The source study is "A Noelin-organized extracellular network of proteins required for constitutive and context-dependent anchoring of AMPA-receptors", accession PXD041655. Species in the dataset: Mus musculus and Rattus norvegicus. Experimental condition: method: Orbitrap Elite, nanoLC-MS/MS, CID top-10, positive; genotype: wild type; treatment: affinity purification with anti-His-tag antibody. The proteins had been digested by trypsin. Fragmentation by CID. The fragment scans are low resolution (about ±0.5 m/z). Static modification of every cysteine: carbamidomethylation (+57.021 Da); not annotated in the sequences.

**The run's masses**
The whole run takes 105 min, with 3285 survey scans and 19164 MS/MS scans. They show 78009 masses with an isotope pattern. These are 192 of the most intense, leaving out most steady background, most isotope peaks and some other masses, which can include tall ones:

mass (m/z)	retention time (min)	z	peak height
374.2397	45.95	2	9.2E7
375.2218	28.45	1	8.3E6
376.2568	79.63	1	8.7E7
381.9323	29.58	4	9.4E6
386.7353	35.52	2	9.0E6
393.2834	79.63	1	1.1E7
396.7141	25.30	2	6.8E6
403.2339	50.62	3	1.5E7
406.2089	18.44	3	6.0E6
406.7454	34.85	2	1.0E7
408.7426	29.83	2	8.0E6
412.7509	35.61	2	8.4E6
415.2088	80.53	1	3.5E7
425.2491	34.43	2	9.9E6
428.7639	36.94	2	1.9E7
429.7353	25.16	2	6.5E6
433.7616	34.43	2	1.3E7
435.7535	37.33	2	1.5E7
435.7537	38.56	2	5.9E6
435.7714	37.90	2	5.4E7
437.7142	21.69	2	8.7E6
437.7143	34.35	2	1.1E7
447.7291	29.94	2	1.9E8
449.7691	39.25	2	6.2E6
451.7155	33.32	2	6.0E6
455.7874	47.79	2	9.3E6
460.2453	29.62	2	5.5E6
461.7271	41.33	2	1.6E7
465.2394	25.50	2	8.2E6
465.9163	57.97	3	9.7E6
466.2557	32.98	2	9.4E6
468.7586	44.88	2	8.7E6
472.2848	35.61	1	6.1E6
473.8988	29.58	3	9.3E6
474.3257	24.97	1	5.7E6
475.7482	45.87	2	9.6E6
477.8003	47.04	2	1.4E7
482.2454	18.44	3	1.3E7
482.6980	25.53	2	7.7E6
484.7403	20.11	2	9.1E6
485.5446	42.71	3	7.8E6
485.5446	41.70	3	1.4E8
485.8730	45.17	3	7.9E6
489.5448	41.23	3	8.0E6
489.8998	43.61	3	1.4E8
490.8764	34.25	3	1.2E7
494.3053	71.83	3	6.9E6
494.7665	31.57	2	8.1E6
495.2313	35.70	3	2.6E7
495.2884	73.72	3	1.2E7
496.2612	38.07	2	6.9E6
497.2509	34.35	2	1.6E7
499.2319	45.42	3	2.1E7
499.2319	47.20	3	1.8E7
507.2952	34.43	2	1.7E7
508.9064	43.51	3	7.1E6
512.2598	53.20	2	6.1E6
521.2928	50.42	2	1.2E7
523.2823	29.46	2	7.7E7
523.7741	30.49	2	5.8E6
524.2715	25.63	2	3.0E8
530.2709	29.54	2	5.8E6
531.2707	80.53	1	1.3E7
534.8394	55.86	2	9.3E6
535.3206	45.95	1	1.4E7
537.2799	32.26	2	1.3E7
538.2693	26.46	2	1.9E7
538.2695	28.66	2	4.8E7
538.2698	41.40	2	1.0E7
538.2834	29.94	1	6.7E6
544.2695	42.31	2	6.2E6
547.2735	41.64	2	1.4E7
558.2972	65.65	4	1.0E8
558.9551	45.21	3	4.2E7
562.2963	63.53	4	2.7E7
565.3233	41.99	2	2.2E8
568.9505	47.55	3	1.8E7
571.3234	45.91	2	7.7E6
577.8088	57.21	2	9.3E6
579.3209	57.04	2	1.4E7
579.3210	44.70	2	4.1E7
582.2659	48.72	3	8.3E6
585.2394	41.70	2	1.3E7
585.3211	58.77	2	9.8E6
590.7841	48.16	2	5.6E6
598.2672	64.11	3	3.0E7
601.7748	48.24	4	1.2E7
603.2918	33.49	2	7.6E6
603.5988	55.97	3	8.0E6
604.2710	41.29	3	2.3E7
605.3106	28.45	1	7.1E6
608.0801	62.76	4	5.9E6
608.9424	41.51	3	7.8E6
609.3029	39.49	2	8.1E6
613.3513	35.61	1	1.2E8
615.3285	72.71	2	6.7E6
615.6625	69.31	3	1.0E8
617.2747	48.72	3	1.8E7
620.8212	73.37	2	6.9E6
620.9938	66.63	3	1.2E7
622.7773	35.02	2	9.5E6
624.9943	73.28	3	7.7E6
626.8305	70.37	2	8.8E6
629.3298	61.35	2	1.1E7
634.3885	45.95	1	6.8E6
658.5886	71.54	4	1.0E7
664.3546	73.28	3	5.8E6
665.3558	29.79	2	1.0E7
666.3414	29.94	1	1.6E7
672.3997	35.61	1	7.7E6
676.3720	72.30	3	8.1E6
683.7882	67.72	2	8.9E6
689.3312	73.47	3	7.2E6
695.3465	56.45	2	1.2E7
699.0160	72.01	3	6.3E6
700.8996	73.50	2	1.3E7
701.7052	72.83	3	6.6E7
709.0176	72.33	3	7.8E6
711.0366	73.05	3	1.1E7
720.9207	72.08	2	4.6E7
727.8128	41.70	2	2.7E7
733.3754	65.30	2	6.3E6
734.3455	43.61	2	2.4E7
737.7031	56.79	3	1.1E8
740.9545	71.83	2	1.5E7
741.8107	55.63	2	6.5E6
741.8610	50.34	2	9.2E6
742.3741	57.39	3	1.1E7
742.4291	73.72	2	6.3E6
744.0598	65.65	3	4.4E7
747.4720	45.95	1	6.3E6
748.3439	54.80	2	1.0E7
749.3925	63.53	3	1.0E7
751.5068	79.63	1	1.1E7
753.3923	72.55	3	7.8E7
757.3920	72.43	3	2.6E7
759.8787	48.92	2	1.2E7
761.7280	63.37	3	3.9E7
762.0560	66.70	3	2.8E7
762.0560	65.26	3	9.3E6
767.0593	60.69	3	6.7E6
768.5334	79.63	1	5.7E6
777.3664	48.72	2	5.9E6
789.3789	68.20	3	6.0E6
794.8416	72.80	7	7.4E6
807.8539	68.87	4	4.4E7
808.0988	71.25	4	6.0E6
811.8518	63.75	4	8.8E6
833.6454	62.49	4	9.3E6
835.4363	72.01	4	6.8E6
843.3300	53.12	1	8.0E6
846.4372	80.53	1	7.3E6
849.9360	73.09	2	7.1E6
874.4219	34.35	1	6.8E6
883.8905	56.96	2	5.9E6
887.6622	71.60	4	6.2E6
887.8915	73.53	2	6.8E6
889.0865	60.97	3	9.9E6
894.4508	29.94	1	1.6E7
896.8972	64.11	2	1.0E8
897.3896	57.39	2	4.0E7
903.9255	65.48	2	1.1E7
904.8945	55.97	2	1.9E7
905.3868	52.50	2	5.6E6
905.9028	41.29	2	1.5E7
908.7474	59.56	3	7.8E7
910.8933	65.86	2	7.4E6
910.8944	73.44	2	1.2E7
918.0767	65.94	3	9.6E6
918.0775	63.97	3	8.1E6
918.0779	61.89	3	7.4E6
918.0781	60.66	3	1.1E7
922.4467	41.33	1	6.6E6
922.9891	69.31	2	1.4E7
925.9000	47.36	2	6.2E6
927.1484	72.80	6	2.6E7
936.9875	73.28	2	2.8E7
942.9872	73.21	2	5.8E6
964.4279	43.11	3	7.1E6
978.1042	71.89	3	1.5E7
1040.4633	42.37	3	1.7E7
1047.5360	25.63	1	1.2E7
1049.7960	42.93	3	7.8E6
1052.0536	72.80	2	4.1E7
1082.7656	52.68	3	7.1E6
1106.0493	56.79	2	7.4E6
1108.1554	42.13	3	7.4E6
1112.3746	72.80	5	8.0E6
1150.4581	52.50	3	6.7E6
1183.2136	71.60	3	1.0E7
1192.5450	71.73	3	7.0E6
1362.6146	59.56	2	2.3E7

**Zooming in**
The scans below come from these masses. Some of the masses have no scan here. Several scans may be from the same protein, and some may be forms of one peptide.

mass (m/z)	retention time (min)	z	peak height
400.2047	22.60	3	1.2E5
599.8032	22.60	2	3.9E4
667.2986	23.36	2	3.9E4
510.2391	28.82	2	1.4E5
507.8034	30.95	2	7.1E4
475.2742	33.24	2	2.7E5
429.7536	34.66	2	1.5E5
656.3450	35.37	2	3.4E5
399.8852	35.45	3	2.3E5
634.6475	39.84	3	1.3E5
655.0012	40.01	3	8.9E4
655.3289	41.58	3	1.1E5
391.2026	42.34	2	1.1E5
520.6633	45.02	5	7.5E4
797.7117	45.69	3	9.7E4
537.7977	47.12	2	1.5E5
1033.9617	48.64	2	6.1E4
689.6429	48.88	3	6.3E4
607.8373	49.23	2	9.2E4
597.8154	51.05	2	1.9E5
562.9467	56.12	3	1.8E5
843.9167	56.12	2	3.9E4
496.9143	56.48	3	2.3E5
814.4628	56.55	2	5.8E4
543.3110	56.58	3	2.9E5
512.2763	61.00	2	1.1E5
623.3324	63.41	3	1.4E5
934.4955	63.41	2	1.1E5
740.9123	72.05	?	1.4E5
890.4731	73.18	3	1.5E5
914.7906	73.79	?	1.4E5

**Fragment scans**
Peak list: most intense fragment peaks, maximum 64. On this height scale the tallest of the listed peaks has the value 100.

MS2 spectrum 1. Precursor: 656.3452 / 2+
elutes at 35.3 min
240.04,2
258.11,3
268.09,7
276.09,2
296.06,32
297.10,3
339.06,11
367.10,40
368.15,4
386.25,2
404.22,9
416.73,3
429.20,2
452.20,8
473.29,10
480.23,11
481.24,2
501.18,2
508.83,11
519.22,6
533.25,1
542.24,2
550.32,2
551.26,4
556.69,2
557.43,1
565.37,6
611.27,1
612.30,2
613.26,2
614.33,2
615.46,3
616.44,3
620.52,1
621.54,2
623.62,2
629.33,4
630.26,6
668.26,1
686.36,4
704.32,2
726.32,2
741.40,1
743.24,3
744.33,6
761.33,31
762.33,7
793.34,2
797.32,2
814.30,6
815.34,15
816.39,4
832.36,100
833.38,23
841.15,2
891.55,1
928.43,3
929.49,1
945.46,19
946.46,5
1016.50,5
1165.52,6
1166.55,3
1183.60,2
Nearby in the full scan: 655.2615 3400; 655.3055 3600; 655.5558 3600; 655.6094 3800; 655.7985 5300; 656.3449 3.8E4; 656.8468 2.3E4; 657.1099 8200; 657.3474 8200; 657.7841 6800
Peak identities:
mz,ion
258.11,y2-H2O
268.09,a3
276.09,y2
296.06,b3
339.06,a4
367.10,b4
368.15,b4 isotope
404.22,y3
416.73,y7++
452.20,a5
473.29,y8++
480.23,b5
481.24,b5 isotope
508.83,y9++
519.22,y4
551.26,b6
565.37,y10++
629.33,y5-H2O
630.26,y5-NH3
743.24,y6-H2O
744.33,y6-NH3
761.33,y6
762.33,y6 isotope
793.34,b8
814.30,y7-H2O
815.34,y7-NH3
816.39,y7-NH3 isotope
832.36,y7
833.38,y7 isotope
928.43,y8-NH3
929.49,y8-NH3 isotope
945.46,y8
946.46,y8 isotope
1016.50,y9
1165.52,b11
1166.55,b11 isotope
1183.60,y11-NH3
Potential peptides:
1. (pyro)-QALAIANQDKEK: 0.99
Protein: MKIAA4127 protein (Bltp3a, Q570Z6)

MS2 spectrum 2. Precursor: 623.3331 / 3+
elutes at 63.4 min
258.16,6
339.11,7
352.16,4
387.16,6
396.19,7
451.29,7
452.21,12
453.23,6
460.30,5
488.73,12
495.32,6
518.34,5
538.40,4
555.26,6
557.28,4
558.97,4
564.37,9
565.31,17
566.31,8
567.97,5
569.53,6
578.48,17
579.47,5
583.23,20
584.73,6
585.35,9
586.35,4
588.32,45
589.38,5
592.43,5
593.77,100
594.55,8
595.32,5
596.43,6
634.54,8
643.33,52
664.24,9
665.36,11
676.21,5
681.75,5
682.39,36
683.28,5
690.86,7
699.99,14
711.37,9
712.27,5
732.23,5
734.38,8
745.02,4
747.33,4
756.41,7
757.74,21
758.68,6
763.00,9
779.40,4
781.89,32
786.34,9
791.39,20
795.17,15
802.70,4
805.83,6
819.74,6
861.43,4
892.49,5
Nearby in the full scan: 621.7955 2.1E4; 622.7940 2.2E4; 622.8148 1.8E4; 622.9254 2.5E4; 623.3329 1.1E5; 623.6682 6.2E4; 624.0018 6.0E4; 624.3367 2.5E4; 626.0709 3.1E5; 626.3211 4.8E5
Peak identities:
mz,ion
460.30,y8++
488.73,y9++
564.37,y4
565.31,b5-H2O
583.23,b5
593.77,y11++
643.33,y12++
665.36,b6-NH3
682.39,b6
683.28,b6 isotope
699.99,y13++
734.38,y6
756.41,y14++
779.40,b7
791.39,y7
892.49,b8
Potential peptides:
1. EQVLLVPLGQGLGCQEK: 0.99
Protein: MKIAA4127 protein (Bltp3a, Q570Z6)

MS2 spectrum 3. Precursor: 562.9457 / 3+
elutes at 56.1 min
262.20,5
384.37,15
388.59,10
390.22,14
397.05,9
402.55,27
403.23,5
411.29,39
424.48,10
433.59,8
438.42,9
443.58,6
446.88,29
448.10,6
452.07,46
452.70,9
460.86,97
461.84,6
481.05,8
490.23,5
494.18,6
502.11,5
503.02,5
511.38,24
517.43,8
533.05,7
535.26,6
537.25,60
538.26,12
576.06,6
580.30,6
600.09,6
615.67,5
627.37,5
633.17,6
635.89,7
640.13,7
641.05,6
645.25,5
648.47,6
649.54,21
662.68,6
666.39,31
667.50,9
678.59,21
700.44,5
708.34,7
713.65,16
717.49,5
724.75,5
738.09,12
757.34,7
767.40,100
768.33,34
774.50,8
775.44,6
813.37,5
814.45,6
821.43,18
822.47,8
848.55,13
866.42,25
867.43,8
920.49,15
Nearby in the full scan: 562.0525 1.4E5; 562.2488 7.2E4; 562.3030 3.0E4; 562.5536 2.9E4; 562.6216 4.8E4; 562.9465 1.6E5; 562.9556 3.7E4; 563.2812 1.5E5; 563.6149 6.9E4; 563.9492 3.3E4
Peak identities:
mz,ion
262.20,y2
384.37,y6++
390.22,y3
411.29,b7++
452.07,b4 or b8-H2O++
460.86,b8++
490.23,y8++
511.38,b9++
537.25,y4
538.26,y4 isotope
580.30,b5
649.54,b11++
666.39,y5
667.50,y5 isotope
708.34,b6
713.65,b12++
738.09,y12-H2O++
767.40,y6
768.33,y6 isotope
821.43,b7
822.47,b7 isotope
866.42,y7
867.43,y7 isotope
920.49,b8
Potential peptides:
1. GHWAQQLVTEFQSR: 0.99
Protein: MKIAA4127 protein (Bltp3a, Q570Z6)

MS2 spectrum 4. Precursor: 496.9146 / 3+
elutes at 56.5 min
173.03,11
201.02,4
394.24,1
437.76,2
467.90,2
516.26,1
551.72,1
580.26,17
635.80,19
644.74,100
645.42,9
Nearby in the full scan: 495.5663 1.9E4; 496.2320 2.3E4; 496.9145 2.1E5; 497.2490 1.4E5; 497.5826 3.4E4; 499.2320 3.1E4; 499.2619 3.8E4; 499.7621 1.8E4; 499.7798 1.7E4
Peak identities:
mz,ion
173.03,a2
201.02,b2
516.26,y4
580.26,y11++
635.80,y12-H2O++
644.74,y12++
Potential peptides:
1. SIEGDLSSAIHMTK: 0.90
Protein: MKIAA4127 protein (Bltp3a, Q570Z6)

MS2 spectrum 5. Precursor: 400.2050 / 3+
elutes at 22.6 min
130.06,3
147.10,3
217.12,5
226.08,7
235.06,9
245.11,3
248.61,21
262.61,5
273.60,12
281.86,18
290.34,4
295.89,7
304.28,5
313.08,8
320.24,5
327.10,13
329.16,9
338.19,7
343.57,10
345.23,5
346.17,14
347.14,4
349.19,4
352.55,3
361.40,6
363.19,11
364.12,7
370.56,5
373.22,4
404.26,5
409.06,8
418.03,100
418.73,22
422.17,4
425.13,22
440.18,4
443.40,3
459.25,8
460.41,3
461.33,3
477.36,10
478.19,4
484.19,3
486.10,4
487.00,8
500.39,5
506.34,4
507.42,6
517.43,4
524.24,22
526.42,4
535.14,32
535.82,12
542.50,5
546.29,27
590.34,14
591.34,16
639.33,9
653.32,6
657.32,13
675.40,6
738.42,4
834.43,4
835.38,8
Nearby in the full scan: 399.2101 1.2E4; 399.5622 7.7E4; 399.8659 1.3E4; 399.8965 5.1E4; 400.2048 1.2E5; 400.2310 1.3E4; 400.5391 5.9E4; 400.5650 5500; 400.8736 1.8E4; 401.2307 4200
Peak identities:
mz,ion
130.06,y1-NH3
147.10,y1
262.61,b5++
273.60,y5++
327.10,b6++
329.16,y3-NH3 or y6-H2O++
338.19,y6++
346.17,y3
418.03,b8-H2O++
425.13,b4
459.25,y4
460.41,y4 isotope
524.24,b5
546.29,y5
653.32,b6
657.32,y6-H2O
675.40,y6
835.38,b8-H2O
Potential peptides:
1. SHEAVESLQAK: 0.99
Protein: MKIAA4127 protein (Bltp3a, Q570Z6)

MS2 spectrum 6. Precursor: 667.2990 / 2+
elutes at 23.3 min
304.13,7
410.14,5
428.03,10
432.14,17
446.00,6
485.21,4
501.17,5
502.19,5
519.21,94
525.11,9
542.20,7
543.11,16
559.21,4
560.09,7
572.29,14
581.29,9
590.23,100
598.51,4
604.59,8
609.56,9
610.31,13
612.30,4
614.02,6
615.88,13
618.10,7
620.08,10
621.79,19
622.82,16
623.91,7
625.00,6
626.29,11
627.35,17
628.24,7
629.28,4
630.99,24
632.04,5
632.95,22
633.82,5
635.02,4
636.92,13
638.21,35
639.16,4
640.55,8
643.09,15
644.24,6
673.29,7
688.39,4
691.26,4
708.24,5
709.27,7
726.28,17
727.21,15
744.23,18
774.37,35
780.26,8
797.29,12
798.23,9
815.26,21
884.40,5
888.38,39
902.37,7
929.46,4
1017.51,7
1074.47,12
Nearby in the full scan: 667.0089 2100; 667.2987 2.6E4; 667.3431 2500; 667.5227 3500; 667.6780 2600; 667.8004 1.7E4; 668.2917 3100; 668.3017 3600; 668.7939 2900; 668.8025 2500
Peak identities:
mz,ion
304.13,y2
428.03,b5-H2O
432.14,y3
446.00,b5
501.17,y4-H2O
519.21,y4
542.20,b6-H2O
543.11,b6-NH3
560.09,b6
572.29,y5-H2O or y11-H2O++
581.29,y11++
590.23,y5
673.29,b7
726.28,b8-H2O
744.23,b8
774.37,y7
797.29,b9-H2O
815.26,b9
884.40,b10-H2O
888.38,y8
902.37,b10
1017.51,y9
1074.47,y10
Potential peptides:
1. DGSGENLAASQER: 0.99
Protein: MKIAA4127 protein (Bltp3a, Q570Z6)

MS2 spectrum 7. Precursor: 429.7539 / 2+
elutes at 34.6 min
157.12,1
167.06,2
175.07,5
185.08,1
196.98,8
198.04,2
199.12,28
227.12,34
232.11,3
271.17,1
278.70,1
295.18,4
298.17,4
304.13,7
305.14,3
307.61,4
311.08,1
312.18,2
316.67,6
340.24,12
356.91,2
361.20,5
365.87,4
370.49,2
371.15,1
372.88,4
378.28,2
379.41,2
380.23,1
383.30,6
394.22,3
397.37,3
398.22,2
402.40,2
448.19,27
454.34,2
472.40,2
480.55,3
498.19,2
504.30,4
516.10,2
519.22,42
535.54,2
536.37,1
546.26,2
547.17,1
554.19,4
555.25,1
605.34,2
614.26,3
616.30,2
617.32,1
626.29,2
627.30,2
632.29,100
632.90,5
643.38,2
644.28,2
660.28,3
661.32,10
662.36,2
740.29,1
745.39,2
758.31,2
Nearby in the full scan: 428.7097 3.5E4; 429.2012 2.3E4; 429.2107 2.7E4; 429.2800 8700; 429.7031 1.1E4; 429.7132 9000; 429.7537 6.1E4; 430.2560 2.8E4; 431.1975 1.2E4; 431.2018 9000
Peak identities:
mz,ion
175.07,y1
199.12,a2
227.12,b2
232.11,y2
316.67,y6++
340.24,b3
361.20,y3
383.30,a4
448.19,y4
498.19,b5
519.22,y5
614.26,y6-H2O
632.29,y6
745.39,y7
Potential peptides:
1. LLLASEGR: 0.99
Protein: MKIAA4127 protein (Bltp3a, Q570Z6)

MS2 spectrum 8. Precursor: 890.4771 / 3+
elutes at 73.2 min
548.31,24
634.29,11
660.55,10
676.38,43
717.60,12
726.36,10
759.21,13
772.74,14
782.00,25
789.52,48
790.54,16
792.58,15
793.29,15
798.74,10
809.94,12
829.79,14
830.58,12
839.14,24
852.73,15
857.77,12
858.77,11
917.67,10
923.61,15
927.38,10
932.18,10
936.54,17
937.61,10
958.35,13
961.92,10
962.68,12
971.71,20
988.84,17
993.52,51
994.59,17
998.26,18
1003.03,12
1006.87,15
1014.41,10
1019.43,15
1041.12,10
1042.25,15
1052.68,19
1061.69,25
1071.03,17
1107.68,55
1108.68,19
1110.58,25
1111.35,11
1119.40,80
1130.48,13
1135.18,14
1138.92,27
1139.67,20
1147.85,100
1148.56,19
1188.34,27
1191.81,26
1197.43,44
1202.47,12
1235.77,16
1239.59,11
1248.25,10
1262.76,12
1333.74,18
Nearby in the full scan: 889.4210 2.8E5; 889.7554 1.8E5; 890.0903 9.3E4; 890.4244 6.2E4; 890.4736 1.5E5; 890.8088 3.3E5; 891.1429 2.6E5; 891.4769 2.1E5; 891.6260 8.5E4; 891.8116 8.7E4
Peak identities:
mz,ion
548.31,y4
676.38,y5
782.00,b16++
789.52,y6
790.54,y6 isotope
809.94,y14++
839.14,b17++
936.54,y7
937.61,y7 isotope
993.52,y8
994.59,y8 isotope
1042.25,y19++
1061.69,b21++ or y20-H2O++
1107.68,y9
1108.68,y9 isotope
1119.40,y21++
1135.18,b22++
1147.85,y22++
1191.81,b23++
1197.43,y23++
1235.77,y10
1248.25,b24++
1333.74,b14
Potential peptides:
1. FEVGPGAAVHSPLATQNGFLQFLLR: 0.99
Protein: MKIAA4127 protein (Bltp3a, Q570Z6)

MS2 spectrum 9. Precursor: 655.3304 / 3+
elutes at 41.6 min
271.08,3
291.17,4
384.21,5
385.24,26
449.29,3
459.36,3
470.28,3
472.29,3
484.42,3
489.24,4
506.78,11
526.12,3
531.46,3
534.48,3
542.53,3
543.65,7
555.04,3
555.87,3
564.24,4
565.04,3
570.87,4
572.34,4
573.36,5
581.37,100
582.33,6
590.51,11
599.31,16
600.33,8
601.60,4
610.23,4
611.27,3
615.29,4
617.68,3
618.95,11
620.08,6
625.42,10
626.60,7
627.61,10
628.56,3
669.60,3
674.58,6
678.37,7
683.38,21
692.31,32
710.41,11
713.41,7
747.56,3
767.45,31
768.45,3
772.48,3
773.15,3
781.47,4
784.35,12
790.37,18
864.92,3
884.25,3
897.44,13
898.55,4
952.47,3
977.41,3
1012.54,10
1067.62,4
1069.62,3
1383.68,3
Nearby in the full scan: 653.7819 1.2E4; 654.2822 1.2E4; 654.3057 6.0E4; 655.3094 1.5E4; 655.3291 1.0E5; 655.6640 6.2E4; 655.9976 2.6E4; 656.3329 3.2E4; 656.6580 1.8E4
Peak identities:
mz,ion
291.17,y5++
385.24,y3
449.29,b9++
484.42,y4
506.78,b10++
534.48,y10++
581.37,y5
582.33,y5 isotope
590.51,b12-H2O++ or y11++
599.31,b12++
618.95,b13-H2O++
627.61,b13++
683.38,b14-H2O++
692.31,b14++
710.41,y6
713.41,b7
767.45,y7
768.45,y7 isotope
784.35,b8
790.37,b16++
897.44,b9
898.55,b9 isotope
952.47,y9
1012.54,b10
1067.62,y10
1069.62,b11
1383.68,b14
Potential peptides:
1. SPADRDAALN(deam)GQGEPVPLR: 0.99
Protein: MKIAA4127 protein (Bltp3a, Q570Z6)

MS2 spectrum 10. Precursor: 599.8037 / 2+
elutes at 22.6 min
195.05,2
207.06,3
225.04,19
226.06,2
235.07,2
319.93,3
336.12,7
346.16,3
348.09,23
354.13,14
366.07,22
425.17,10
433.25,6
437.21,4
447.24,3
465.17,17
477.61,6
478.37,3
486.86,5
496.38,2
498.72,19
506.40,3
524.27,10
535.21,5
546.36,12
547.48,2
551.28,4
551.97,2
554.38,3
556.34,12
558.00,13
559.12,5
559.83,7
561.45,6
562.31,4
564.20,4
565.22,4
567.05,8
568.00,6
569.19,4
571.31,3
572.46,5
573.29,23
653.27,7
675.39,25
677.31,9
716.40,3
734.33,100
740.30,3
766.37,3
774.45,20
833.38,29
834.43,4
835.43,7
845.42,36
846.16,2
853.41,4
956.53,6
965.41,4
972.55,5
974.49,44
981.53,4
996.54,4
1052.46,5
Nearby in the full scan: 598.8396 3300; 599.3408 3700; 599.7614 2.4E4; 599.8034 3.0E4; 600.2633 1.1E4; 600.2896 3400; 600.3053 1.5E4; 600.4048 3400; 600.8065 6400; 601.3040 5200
Same neutral mass as scan 5, in a different charge state and at about the same time. Shared peaks include that scan's b4, b5, b6, y3, y5 and y6.
Peak identities:
mz,ion
207.06,b2-H2O
225.04,b2
336.12,b3-H2O
346.16,y3
354.13,b3
425.17,b4
524.27,b5
546.36,y5
547.48,y5 isotope
556.34,y10++
653.27,b6
675.39,y6
740.30,b7
774.45,y7
835.43,b8-H2O
845.42,y8
853.41,b8
956.53,y9-H2O
974.49,y9
981.53,b9
1052.46,b10
Potential peptides:
1. SHEAVESLQAK: 0.99
Protein: MKIAA4127 protein (Bltp3a, Q570Z6)

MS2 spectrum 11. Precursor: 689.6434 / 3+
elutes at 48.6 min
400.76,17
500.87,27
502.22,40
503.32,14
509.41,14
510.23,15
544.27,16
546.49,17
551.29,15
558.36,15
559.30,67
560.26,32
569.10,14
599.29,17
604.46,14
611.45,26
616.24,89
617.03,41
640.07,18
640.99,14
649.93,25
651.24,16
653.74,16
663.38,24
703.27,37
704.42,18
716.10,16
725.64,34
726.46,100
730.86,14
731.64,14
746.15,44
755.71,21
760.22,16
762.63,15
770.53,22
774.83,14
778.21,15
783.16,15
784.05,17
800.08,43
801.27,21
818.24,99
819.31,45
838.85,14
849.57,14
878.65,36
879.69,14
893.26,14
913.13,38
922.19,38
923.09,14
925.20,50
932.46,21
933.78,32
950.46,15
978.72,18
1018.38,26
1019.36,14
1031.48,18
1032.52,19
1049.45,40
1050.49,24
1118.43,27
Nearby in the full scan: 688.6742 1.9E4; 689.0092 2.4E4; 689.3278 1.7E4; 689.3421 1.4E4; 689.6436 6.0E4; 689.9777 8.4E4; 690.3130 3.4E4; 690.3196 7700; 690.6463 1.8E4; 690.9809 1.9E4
Peak identities:
mz,ion
502.22,y4
503.32,y4 isotope
510.23,y10++
544.27,b5
559.30,y5 or y11++
616.24,y6
703.27,y7
704.42,y7 isotope
726.46,b14++
762.63,y15++
818.24,y8
819.31,y8 isotope
933.78,y18++
950.46,b9
1018.38,y10
1019.36,y10 isotope
1031.48,b10-H2O
1049.45,b10
1050.49,b10 isotope
Potential peptides:
1. TVSQQSFDGVSLDSGGPDDR: 0.99
Protein: MKIAA4127 protein (Bltp3a, Q570Z6)

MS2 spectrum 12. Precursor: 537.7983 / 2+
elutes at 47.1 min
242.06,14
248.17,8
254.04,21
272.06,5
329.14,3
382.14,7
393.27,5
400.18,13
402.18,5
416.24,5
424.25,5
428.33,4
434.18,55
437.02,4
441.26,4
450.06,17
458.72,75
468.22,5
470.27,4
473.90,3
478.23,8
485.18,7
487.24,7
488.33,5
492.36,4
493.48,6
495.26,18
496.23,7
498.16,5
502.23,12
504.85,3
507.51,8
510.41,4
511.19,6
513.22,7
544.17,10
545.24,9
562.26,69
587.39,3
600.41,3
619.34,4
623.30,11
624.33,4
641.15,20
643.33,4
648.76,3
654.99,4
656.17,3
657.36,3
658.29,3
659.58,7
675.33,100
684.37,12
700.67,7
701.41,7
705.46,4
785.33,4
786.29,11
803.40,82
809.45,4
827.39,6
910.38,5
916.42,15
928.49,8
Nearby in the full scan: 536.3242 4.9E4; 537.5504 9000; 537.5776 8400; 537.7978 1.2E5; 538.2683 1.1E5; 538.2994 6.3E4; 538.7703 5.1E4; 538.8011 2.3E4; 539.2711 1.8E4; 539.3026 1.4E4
Peak identities:
mz,ion
248.17,y2
254.04,b3-H2O
272.06,b3
382.14,b4-H2O
400.18,b4
416.24,y3-H2O
434.18,y3
458.72,y7++
495.26,b5-H2O
502.23,y8++
513.22,b5
544.17,y4-H2O
562.26,y4
623.30,b6-H2O
657.36,y5-H2O
675.33,y5
785.33,y6-H2O
786.29,y6-NH3
803.40,y6
809.45,b7-H2O
827.39,b7
910.38,b8-H2O
916.42,y7
928.49,b8
Potential peptides:
1. ASIQIQWTK: 0.99
Protein: MKIAA4127 protein (Bltp3a, Q570Z6)

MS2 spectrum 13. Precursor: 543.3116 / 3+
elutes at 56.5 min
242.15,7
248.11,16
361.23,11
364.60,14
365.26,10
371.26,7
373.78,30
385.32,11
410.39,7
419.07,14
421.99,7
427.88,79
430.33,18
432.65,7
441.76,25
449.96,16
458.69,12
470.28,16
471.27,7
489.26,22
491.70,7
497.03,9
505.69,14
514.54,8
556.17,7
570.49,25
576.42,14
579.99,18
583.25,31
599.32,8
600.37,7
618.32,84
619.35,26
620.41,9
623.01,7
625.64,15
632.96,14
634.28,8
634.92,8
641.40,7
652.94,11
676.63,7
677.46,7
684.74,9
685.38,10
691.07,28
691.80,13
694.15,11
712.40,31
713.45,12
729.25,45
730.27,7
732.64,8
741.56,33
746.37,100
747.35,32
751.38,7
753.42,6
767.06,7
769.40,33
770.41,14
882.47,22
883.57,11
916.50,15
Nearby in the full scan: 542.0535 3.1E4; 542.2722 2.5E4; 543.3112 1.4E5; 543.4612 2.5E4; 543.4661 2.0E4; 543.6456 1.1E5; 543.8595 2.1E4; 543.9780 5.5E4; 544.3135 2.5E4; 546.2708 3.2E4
Peak identities:
mz,ion
242.15,b2
248.11,y2
361.23,y3
371.26,b3
373.78,y6++
385.32,b7++
430.33,y7++
441.76,b8++
458.69,y8++
470.28,b4
489.26,y4
505.69,b9++ or y13+++
570.49,b10++
579.99,y10++
583.25,b5
618.32,y5
619.35,y5 isotope
634.28,b11++
691.07,b12++
694.15,y12++
712.40,b6
713.45,b6 isotope
741.56,b13++
746.37,y6
747.35,y6 isotope
751.38,b7-H2O
769.40,b7
770.41,b7 isotope
882.47,b8
883.57,b8 isotope
916.50,y8
Potential peptides:
1. LKEVLEGLQEQLTK: 0.99
Protein: MKIAA4127 protein (Bltp3a, Q570Z6)

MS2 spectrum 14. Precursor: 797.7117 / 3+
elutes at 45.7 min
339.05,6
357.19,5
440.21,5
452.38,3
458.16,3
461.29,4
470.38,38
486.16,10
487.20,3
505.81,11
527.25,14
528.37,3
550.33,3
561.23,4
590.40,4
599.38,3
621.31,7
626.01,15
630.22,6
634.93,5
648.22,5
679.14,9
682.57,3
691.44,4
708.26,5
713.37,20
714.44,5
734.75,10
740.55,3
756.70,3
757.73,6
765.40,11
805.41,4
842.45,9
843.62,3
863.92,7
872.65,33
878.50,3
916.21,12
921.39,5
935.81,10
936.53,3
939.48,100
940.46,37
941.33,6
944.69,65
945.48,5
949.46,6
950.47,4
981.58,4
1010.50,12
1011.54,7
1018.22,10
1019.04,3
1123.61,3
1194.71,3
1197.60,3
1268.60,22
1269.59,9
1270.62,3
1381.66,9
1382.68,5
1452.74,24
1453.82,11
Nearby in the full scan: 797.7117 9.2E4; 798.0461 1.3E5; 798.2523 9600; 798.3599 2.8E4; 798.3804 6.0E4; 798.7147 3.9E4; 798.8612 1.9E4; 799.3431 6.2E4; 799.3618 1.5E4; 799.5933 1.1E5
Peak identities:
mz,ion
339.05,b4-H2O
357.19,b4
440.21,y3
470.38,y8++
486.16,b5-H2O
505.81,y9++
527.25,y4
528.37,y4 isotope
561.23,b6
599.38,b12++
626.01,b13-H2O++
634.93,b13++
648.22,b7
679.14,y19+++
691.44,b14++
713.37,y6
714.44,y6 isotope
765.40,y14-H2O++
842.45,y7
843.62,y7 isotope
872.65,y16++
916.21,y17++
921.39,y8-H2O
939.48,y8
940.46,y8 isotope
944.69,y18++
981.58,b10
1010.50,y9
1011.54,y9 isotope
1018.22,y19++
1123.61,y10
1194.71,y11
1197.60,b12
1268.60,b13
1269.59,b13 isotope
1381.66,b14
1382.68,b14 isotope
1452.74,b15
1453.82,b15 isotope
Potential peptides:
1. (pyro)-QSASFGSPVHSEALAPESVSHQR: 0.99
Protein: MKIAA4127 protein (Bltp3a, Q570Z6)

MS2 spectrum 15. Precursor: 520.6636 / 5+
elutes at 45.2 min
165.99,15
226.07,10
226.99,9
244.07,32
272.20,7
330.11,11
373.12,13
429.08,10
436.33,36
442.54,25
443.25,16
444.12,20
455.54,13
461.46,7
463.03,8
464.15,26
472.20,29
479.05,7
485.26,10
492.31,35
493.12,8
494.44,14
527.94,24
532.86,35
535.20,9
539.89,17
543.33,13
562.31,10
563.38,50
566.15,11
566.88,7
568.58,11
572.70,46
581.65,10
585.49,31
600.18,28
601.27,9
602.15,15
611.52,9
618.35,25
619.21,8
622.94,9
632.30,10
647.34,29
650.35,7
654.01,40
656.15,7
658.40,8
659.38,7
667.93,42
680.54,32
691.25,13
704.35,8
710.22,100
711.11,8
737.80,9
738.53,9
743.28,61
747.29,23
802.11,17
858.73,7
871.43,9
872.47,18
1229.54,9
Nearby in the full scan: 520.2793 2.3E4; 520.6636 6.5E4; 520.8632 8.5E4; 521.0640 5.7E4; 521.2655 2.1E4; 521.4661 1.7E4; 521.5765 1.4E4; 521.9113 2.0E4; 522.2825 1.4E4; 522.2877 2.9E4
Peak identities:
mz,ion
373.12,y3
444.12,b4
472.20,y4
492.31,y13+++
527.94,b10++ or y9++
535.20,y15+++
563.38,b11++
572.70,y16+++
585.49,y10++
600.18,b6
601.27,b6 isotope
618.35,y17+++
647.34,b13++
654.01,y11++
680.54,y12-H2O++
710.22,b20+++
737.80,y13++
743.28,b21+++
747.29,b7
802.11,y15++
858.73,y16++
Potential peptides:
1. RGDDGVFHLGAPAHDRPLTDVPEK: 0.98
Protein: MKIAA4127 protein (Bltp3a, Q570Z6)

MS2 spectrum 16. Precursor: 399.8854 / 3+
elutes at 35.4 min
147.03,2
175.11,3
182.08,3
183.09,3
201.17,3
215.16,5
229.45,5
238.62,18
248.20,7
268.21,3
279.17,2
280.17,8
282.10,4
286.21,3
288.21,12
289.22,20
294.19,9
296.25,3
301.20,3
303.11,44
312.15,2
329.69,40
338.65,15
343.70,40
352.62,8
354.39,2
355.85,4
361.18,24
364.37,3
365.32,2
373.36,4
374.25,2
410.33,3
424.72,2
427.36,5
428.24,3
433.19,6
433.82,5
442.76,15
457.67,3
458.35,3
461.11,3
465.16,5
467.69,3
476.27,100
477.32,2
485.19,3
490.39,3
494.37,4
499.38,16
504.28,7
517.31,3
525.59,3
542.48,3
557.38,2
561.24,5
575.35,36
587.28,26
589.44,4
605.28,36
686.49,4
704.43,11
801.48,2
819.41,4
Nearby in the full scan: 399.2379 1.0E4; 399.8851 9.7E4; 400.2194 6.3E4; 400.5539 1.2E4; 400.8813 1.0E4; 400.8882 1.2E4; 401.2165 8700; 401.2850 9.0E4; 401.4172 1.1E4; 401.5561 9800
Peak identities:
mz,ion
147.03,y1
201.17,b2
238.62,y4++
248.20,y2
286.21,a3
288.21,y5++
303.11,b6-H2O++
329.69,y6-H2O++
338.65,y6++
361.18,y3
442.76,y8++
476.27,y4
477.32,y4 isotope
499.38,y9++
575.35,y5
605.28,b6-H2O
704.43,b7-H2O
Potential peptides:
1. EALHATVDLTK: 0.99
Protein: MKIAA4127 protein (Bltp3a, Q570Z6)

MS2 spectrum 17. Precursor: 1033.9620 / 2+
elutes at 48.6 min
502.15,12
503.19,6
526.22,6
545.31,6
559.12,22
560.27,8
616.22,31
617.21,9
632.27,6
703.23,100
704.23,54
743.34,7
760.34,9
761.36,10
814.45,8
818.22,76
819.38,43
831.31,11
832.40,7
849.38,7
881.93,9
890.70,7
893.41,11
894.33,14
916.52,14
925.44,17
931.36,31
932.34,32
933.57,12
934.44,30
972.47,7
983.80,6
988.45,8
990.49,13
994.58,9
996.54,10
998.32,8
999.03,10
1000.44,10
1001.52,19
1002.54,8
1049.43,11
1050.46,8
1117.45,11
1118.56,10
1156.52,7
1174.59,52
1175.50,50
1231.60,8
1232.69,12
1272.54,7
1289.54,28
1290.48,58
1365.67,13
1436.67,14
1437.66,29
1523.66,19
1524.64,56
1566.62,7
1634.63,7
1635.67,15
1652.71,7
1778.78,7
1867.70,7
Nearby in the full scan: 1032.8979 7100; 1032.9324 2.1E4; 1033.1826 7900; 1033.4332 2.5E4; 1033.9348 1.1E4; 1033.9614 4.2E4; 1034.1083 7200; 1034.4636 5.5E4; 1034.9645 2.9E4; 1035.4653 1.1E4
Same neutral mass as scan 11, in a different charge state and at about the same time. Shared peaks include scan 11's b10, y4, y6, y7 and y8.
Peak identities:
mz,ion
502.15,y4
526.22,b5-H2O
559.12,y5
560.27,y5 isotope
616.22,y6
617.21,y6 isotope
703.23,y7
704.23,y7 isotope
760.34,b7-H2O
761.36,b7-NH3
818.22,y8
819.38,y8 isotope
893.41,b8
931.36,y9
932.34,b9-H2O
1000.44,y10-H2O
1049.43,b10
1050.46,b10 isotope
1117.45,y11
1156.52,y12-H2O
1174.59,y12
1231.60,b12-H2O
1272.54,y13-NH3
1289.54,y13
1436.67,y14
1523.66,y15
Potential peptides:
1. TVSQQSFDGVSLDSGGPDDR: 0.99
Protein: MKIAA4127 protein (Bltp3a, Q570Z6)

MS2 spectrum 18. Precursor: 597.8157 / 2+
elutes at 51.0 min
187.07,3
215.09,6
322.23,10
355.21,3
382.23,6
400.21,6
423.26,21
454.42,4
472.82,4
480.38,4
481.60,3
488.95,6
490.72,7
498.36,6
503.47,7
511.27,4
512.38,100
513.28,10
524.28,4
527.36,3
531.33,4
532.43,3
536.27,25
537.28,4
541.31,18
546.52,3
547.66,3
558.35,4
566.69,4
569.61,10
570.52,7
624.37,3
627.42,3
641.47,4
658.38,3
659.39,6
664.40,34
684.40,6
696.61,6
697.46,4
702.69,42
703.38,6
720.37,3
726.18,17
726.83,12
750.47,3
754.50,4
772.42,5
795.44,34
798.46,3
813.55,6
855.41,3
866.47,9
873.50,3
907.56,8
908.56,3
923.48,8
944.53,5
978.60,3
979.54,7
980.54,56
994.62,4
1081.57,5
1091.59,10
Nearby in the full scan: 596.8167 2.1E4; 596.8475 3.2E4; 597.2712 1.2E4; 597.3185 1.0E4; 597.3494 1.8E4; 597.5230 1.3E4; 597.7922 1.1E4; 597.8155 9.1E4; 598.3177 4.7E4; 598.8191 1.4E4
Peak identities:
mz,ion
187.07,a2
215.09,b2
322.23,y2
382.23,b5-H2O
400.21,b5
423.26,y3
490.72,y9++
531.33,b6
536.27,y4
537.28,y4 isotope
541.31,y10++
659.39,b7
664.40,y5
754.50,b8-H2O
772.42,b8
795.44,y6
855.41,b9-H2O
866.47,y7
873.50,b9
923.48,y8
980.54,y9
1081.57,y10
Potential peptides:
1. LTGGAMQLTFR: 0.99
Protein: MKIAA4127 protein (Bltp3a, Q570Z6)

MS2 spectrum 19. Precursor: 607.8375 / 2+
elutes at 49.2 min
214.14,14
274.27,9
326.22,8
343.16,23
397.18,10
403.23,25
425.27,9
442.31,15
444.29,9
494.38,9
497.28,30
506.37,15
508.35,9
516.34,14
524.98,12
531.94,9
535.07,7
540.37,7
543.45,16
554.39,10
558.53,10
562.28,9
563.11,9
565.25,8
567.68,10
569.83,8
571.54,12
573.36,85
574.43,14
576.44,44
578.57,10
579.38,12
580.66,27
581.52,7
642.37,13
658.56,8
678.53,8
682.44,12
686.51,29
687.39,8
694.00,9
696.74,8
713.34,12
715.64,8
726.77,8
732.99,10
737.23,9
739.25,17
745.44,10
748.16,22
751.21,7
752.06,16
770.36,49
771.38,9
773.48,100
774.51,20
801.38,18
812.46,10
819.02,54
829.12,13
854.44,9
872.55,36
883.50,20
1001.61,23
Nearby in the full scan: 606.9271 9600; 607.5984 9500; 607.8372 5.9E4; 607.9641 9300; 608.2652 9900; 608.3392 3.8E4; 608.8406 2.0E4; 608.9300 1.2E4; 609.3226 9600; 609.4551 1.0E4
Peak identities:
mz,ion
214.14,b2
274.27,y2
326.22,b3-NH3
343.16,b3
403.23,y3
425.27,b4-NH3
442.31,b4
516.34,y4
558.53,y10++
573.36,y5
574.43,y5 isotope
642.37,b6
686.51,y6
687.39,y6 isotope
773.48,y7
774.51,y7 isotope
812.46,b8
872.55,y8
1001.61,y9
Potential peptides:
1. VNEVSLGIEVR: 0.99
Protein: MKIAA4127 protein (Bltp3a, Q570Z6)

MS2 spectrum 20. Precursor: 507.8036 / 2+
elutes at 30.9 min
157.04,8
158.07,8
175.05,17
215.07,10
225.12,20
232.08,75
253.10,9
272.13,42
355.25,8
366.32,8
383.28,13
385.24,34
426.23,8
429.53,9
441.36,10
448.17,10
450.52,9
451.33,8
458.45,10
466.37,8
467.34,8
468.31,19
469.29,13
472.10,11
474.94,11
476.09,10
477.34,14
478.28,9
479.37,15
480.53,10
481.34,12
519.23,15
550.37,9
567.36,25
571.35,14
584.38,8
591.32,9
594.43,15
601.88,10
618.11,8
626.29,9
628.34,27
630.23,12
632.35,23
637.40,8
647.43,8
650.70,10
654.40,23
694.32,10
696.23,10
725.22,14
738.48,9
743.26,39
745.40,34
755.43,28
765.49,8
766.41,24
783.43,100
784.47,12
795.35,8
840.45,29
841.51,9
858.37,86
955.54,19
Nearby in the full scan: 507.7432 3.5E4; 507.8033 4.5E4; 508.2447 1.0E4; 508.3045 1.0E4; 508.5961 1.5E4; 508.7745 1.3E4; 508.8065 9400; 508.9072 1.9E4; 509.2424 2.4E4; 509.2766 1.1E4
Relative to scan 7, the neutral mass is about 156.10 Da heavier. Recurring here: scan 7's y1, y2, y4, y5, y6 and y7. Moved by the same mass: that scan's b2 to 383.28 (b3 here), b5 to 654.40 (b6 here).
Peak identities:
mz,ion
157.04,y1-H2O
158.07,y1-NH3
175.05,y1
215.07,y2-NH3
232.08,y2
253.10,b2-NH3
355.25,a3
383.28,b3
448.17,y4
519.23,y5
550.37,b5-NH3
567.36,b5
632.35,y6
637.40,b6-NH3
654.40,b6
745.40,y7
765.49,b7-H2O
766.41,b7-NH3
783.43,b7
784.47,b7 isotope
840.45,b8
841.51,b8 isotope
858.37,y8
Potential peptides:
1. RLLLASEGR: 0.99
Protein: MKIAA4127 protein (Bltp3a, Q570Z6)

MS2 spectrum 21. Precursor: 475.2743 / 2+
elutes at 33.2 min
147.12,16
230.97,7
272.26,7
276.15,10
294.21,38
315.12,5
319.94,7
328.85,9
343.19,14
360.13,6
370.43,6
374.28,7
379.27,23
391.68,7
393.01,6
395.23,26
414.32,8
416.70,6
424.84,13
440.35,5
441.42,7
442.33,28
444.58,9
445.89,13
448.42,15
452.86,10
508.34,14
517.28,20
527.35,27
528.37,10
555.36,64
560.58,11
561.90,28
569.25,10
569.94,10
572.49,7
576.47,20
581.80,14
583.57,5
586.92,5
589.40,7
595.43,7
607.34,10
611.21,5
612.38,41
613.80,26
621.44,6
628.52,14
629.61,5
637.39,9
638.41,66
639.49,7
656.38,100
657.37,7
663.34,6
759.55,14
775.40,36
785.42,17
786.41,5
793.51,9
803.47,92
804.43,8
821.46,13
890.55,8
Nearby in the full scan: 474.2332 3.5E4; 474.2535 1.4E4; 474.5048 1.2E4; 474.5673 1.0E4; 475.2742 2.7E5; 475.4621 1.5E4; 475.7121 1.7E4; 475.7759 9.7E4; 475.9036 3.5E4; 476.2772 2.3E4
Peak identities:
mz,ion
147.12,y1
276.15,y2-H2O
294.21,y2
315.12,a3
328.85,b6++
343.19,b3
395.23,y3
414.32,a4
442.33,b4
508.34,y4
527.35,a5
555.36,b5
589.40,y5-H2O
607.34,y5
638.41,b6-H2O
656.38,b6
657.37,b6 isotope
785.42,b7-H2O
793.51,y7
803.47,b7
804.43,b7 isotope
Potential peptides:
1. RGEVLTFK: 0.99
Protein: MKIAA4127 protein (Bltp3a, Q570Z6)

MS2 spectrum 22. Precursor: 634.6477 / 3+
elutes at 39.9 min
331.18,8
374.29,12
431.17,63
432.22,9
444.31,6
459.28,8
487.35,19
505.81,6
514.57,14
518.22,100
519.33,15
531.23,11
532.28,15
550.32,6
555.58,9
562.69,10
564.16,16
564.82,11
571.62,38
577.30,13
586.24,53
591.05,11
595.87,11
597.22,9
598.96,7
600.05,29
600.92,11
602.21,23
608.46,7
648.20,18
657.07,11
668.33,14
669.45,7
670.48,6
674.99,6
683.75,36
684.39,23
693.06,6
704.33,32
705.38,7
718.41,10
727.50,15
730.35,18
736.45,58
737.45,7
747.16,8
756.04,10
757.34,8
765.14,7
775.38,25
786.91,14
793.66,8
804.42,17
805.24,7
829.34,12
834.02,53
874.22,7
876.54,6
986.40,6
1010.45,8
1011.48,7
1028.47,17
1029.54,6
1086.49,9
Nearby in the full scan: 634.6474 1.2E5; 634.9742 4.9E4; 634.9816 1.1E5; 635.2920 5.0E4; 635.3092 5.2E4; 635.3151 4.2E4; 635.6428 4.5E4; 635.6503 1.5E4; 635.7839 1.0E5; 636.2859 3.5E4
Peak identities:
mz,ion
374.29,y4
431.17,y5
432.22,y5 isotope
487.35,y11++
505.81,b10-H2O++
514.57,b10++
518.22,y6
519.33,y6 isotope
531.23,b5
564.16,b11++
600.05,b12++
683.75,b14-H2O++
693.06,b14++
704.33,y8
705.38,y8 isotope
727.50,b15-H2O++
736.45,b15++
756.04,b16-H2O++
757.34,y9-H2O
775.38,y9
793.66,b17++
829.34,b18++
1010.45,b10-H2O
1028.47,b10
1029.54,b10 isotope
Potential peptides:
1. EAMAKPDEGVVASVSGGAAR: 0.99
Protein: MKIAA4127 protein (Bltp3a, Q570Z6)

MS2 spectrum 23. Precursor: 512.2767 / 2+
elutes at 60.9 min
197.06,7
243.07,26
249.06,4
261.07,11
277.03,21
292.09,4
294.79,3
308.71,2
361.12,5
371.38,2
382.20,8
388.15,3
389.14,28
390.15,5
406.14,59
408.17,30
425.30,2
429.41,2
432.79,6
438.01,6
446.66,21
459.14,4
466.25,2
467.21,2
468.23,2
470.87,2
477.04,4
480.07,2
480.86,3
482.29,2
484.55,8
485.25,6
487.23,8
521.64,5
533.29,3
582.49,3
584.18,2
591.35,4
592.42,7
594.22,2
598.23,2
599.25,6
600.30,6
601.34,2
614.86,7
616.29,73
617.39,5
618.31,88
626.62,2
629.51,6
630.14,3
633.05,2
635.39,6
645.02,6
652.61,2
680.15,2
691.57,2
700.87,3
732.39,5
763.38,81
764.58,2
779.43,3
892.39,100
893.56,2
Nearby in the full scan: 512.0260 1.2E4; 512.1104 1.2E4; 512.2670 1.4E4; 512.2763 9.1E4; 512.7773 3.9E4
Peak identities:
mz,ion
243.07,y2-H2O
261.07,y2
292.09,b2
388.15,b3-H2O
389.14,b3-NH3
406.14,b3
408.17,y3
446.66,b7++
485.25,b4-H2O
598.23,b5-H2O
599.25,b5-NH3
600.30,y5-H2O
601.34,y5-H2O isotope
616.29,b5
617.39,b5 isotope
618.31,y5
732.39,y6
763.38,b6
764.58,b6 isotope
892.39,b7
893.56,b7 isotope
Potential peptides:
1. KYNPLFEL: 0.99
Protein: MKIAA4127 protein (Bltp3a, Q570Z6)

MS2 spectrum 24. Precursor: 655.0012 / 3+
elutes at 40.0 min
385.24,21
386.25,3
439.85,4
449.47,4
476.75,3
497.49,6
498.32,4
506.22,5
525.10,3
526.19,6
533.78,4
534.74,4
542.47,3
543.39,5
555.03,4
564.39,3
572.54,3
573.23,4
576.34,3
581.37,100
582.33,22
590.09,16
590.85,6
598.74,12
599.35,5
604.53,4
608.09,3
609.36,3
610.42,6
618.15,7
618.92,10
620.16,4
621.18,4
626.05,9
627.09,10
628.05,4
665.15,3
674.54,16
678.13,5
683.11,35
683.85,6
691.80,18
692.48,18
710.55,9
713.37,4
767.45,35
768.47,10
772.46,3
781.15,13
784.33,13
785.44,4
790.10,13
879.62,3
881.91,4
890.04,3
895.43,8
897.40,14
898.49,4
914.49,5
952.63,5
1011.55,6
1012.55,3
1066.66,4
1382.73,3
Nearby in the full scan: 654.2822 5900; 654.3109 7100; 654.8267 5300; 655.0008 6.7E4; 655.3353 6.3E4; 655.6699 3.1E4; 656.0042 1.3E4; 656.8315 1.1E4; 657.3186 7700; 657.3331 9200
Relative to scan 9, this peptide measures about 0.99 Da lighter. Recurring here: that scan's b7, b8, b9, b16++, y3, y5, y7 and y9.
Peak identities:
mz,ion
385.24,y3
386.25,y3 isotope
476.75,y9++
506.22,b10++
533.78,y10++
581.37,y5
582.33,y5 isotope
598.74,b12++
626.05,y12++ or y18+++
627.09,b13++
683.11,b14-H2O++
691.80,b14++
710.55,y6 or y14-NH3++
713.37,b7
767.45,y7
768.47,y7 isotope
781.15,b16-H2O++
784.33,b8
785.44,b8 isotope
790.10,b16++
890.04,y17++
895.43,y8 or b18++
897.40,b9
898.49,b9 isotope
952.63,y9
1011.55,b10
1012.55,b10 isotope
1066.66,y10
1382.73,b14
Potential peptides:
1. SPADRDAALNGQGEPVPLR: 0.99
Protein: MKIAA4127 protein (Bltp3a, Q570Z6)

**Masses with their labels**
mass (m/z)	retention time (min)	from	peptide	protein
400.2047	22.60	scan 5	SHEAVESLQAK	Bltp3a
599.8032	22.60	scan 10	SHEAVESLQAK	Bltp3a
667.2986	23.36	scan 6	DGSGENLAASQER	Bltp3a
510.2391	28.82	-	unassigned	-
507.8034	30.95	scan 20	RLLLASEGR	Bltp3a
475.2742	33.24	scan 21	RGEVLTFK	Bltp3a
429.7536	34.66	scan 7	LLLASEGR	Bltp3a
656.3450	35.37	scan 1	(pyro)-QALAIANQDKEK	Bltp3a
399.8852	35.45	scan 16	EALHATVDLTK	Bltp3a
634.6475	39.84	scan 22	EAMAKPDEGVVASVSGGAAR	Bltp3a
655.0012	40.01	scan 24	SPADRDAALNGQGEPVPLR	Bltp3a
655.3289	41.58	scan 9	SPADRDAALN(deam)GQGEPVPLR	Bltp3a
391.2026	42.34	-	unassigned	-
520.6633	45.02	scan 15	RGDDGVFHLGAPAHDRPLTDVPEK	Bltp3a
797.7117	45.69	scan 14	(pyro)-QSASFGSPVHSEALAPESVSHQR	Bltp3a
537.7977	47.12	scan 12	ASIQIQWTK	Bltp3a
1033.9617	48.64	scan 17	TVSQQSFDGVSLDSGGPDDR	Bltp3a
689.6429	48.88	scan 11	TVSQQSFDGVSLDSGGPDDR	Bltp3a
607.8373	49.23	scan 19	VNEVSLGIEVR	Bltp3a
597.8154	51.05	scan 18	LTGGAMQLTFR	Bltp3a
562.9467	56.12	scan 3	GHWAQQLVTEFQSR	Bltp3a
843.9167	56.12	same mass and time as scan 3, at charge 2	GHWAQQLVTEFQSR	Bltp3a
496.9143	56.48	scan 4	SIEGDLSSAIHMTK	Bltp3a
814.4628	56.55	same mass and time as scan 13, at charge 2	LKEVLEGLQEQLTK	Bltp3a
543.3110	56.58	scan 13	LKEVLEGLQEQLTK	Bltp3a
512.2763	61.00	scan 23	KYNPLFEL	Bltp3a
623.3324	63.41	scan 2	EQVLLVPLGQGLGCQEK	Bltp3a
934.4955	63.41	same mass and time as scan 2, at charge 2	EQVLLVPLGQGLGCQEK	Bltp3a
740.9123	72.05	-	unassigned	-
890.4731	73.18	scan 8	FEVGPGAAVHSPLATQNGFLQFLLR	Bltp3a
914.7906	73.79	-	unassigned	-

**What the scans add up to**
- Scans 1, 2, 3, 4, 5, 6, 7, 8, 9, 10, 11, 12, 13, 14, 15, 16, 17, 18, 19, 20, 21, 22, 23 and 24: 21 peptides of MKIAA4127 protein (Bltp3a, Q570Z6). These scans cover residues 147-155, 255-262, 430-440, 470-483, 813-821, 824-846, 914-927, 1008-1020, 1041-1051, 1067-1099, 1104-1114, 1146-1165, 1174-1193, 1269-1279, 1334-1358, 1426-1449, 1455-1471, 1485-1496 and 1503-1510 of its 1510 residues.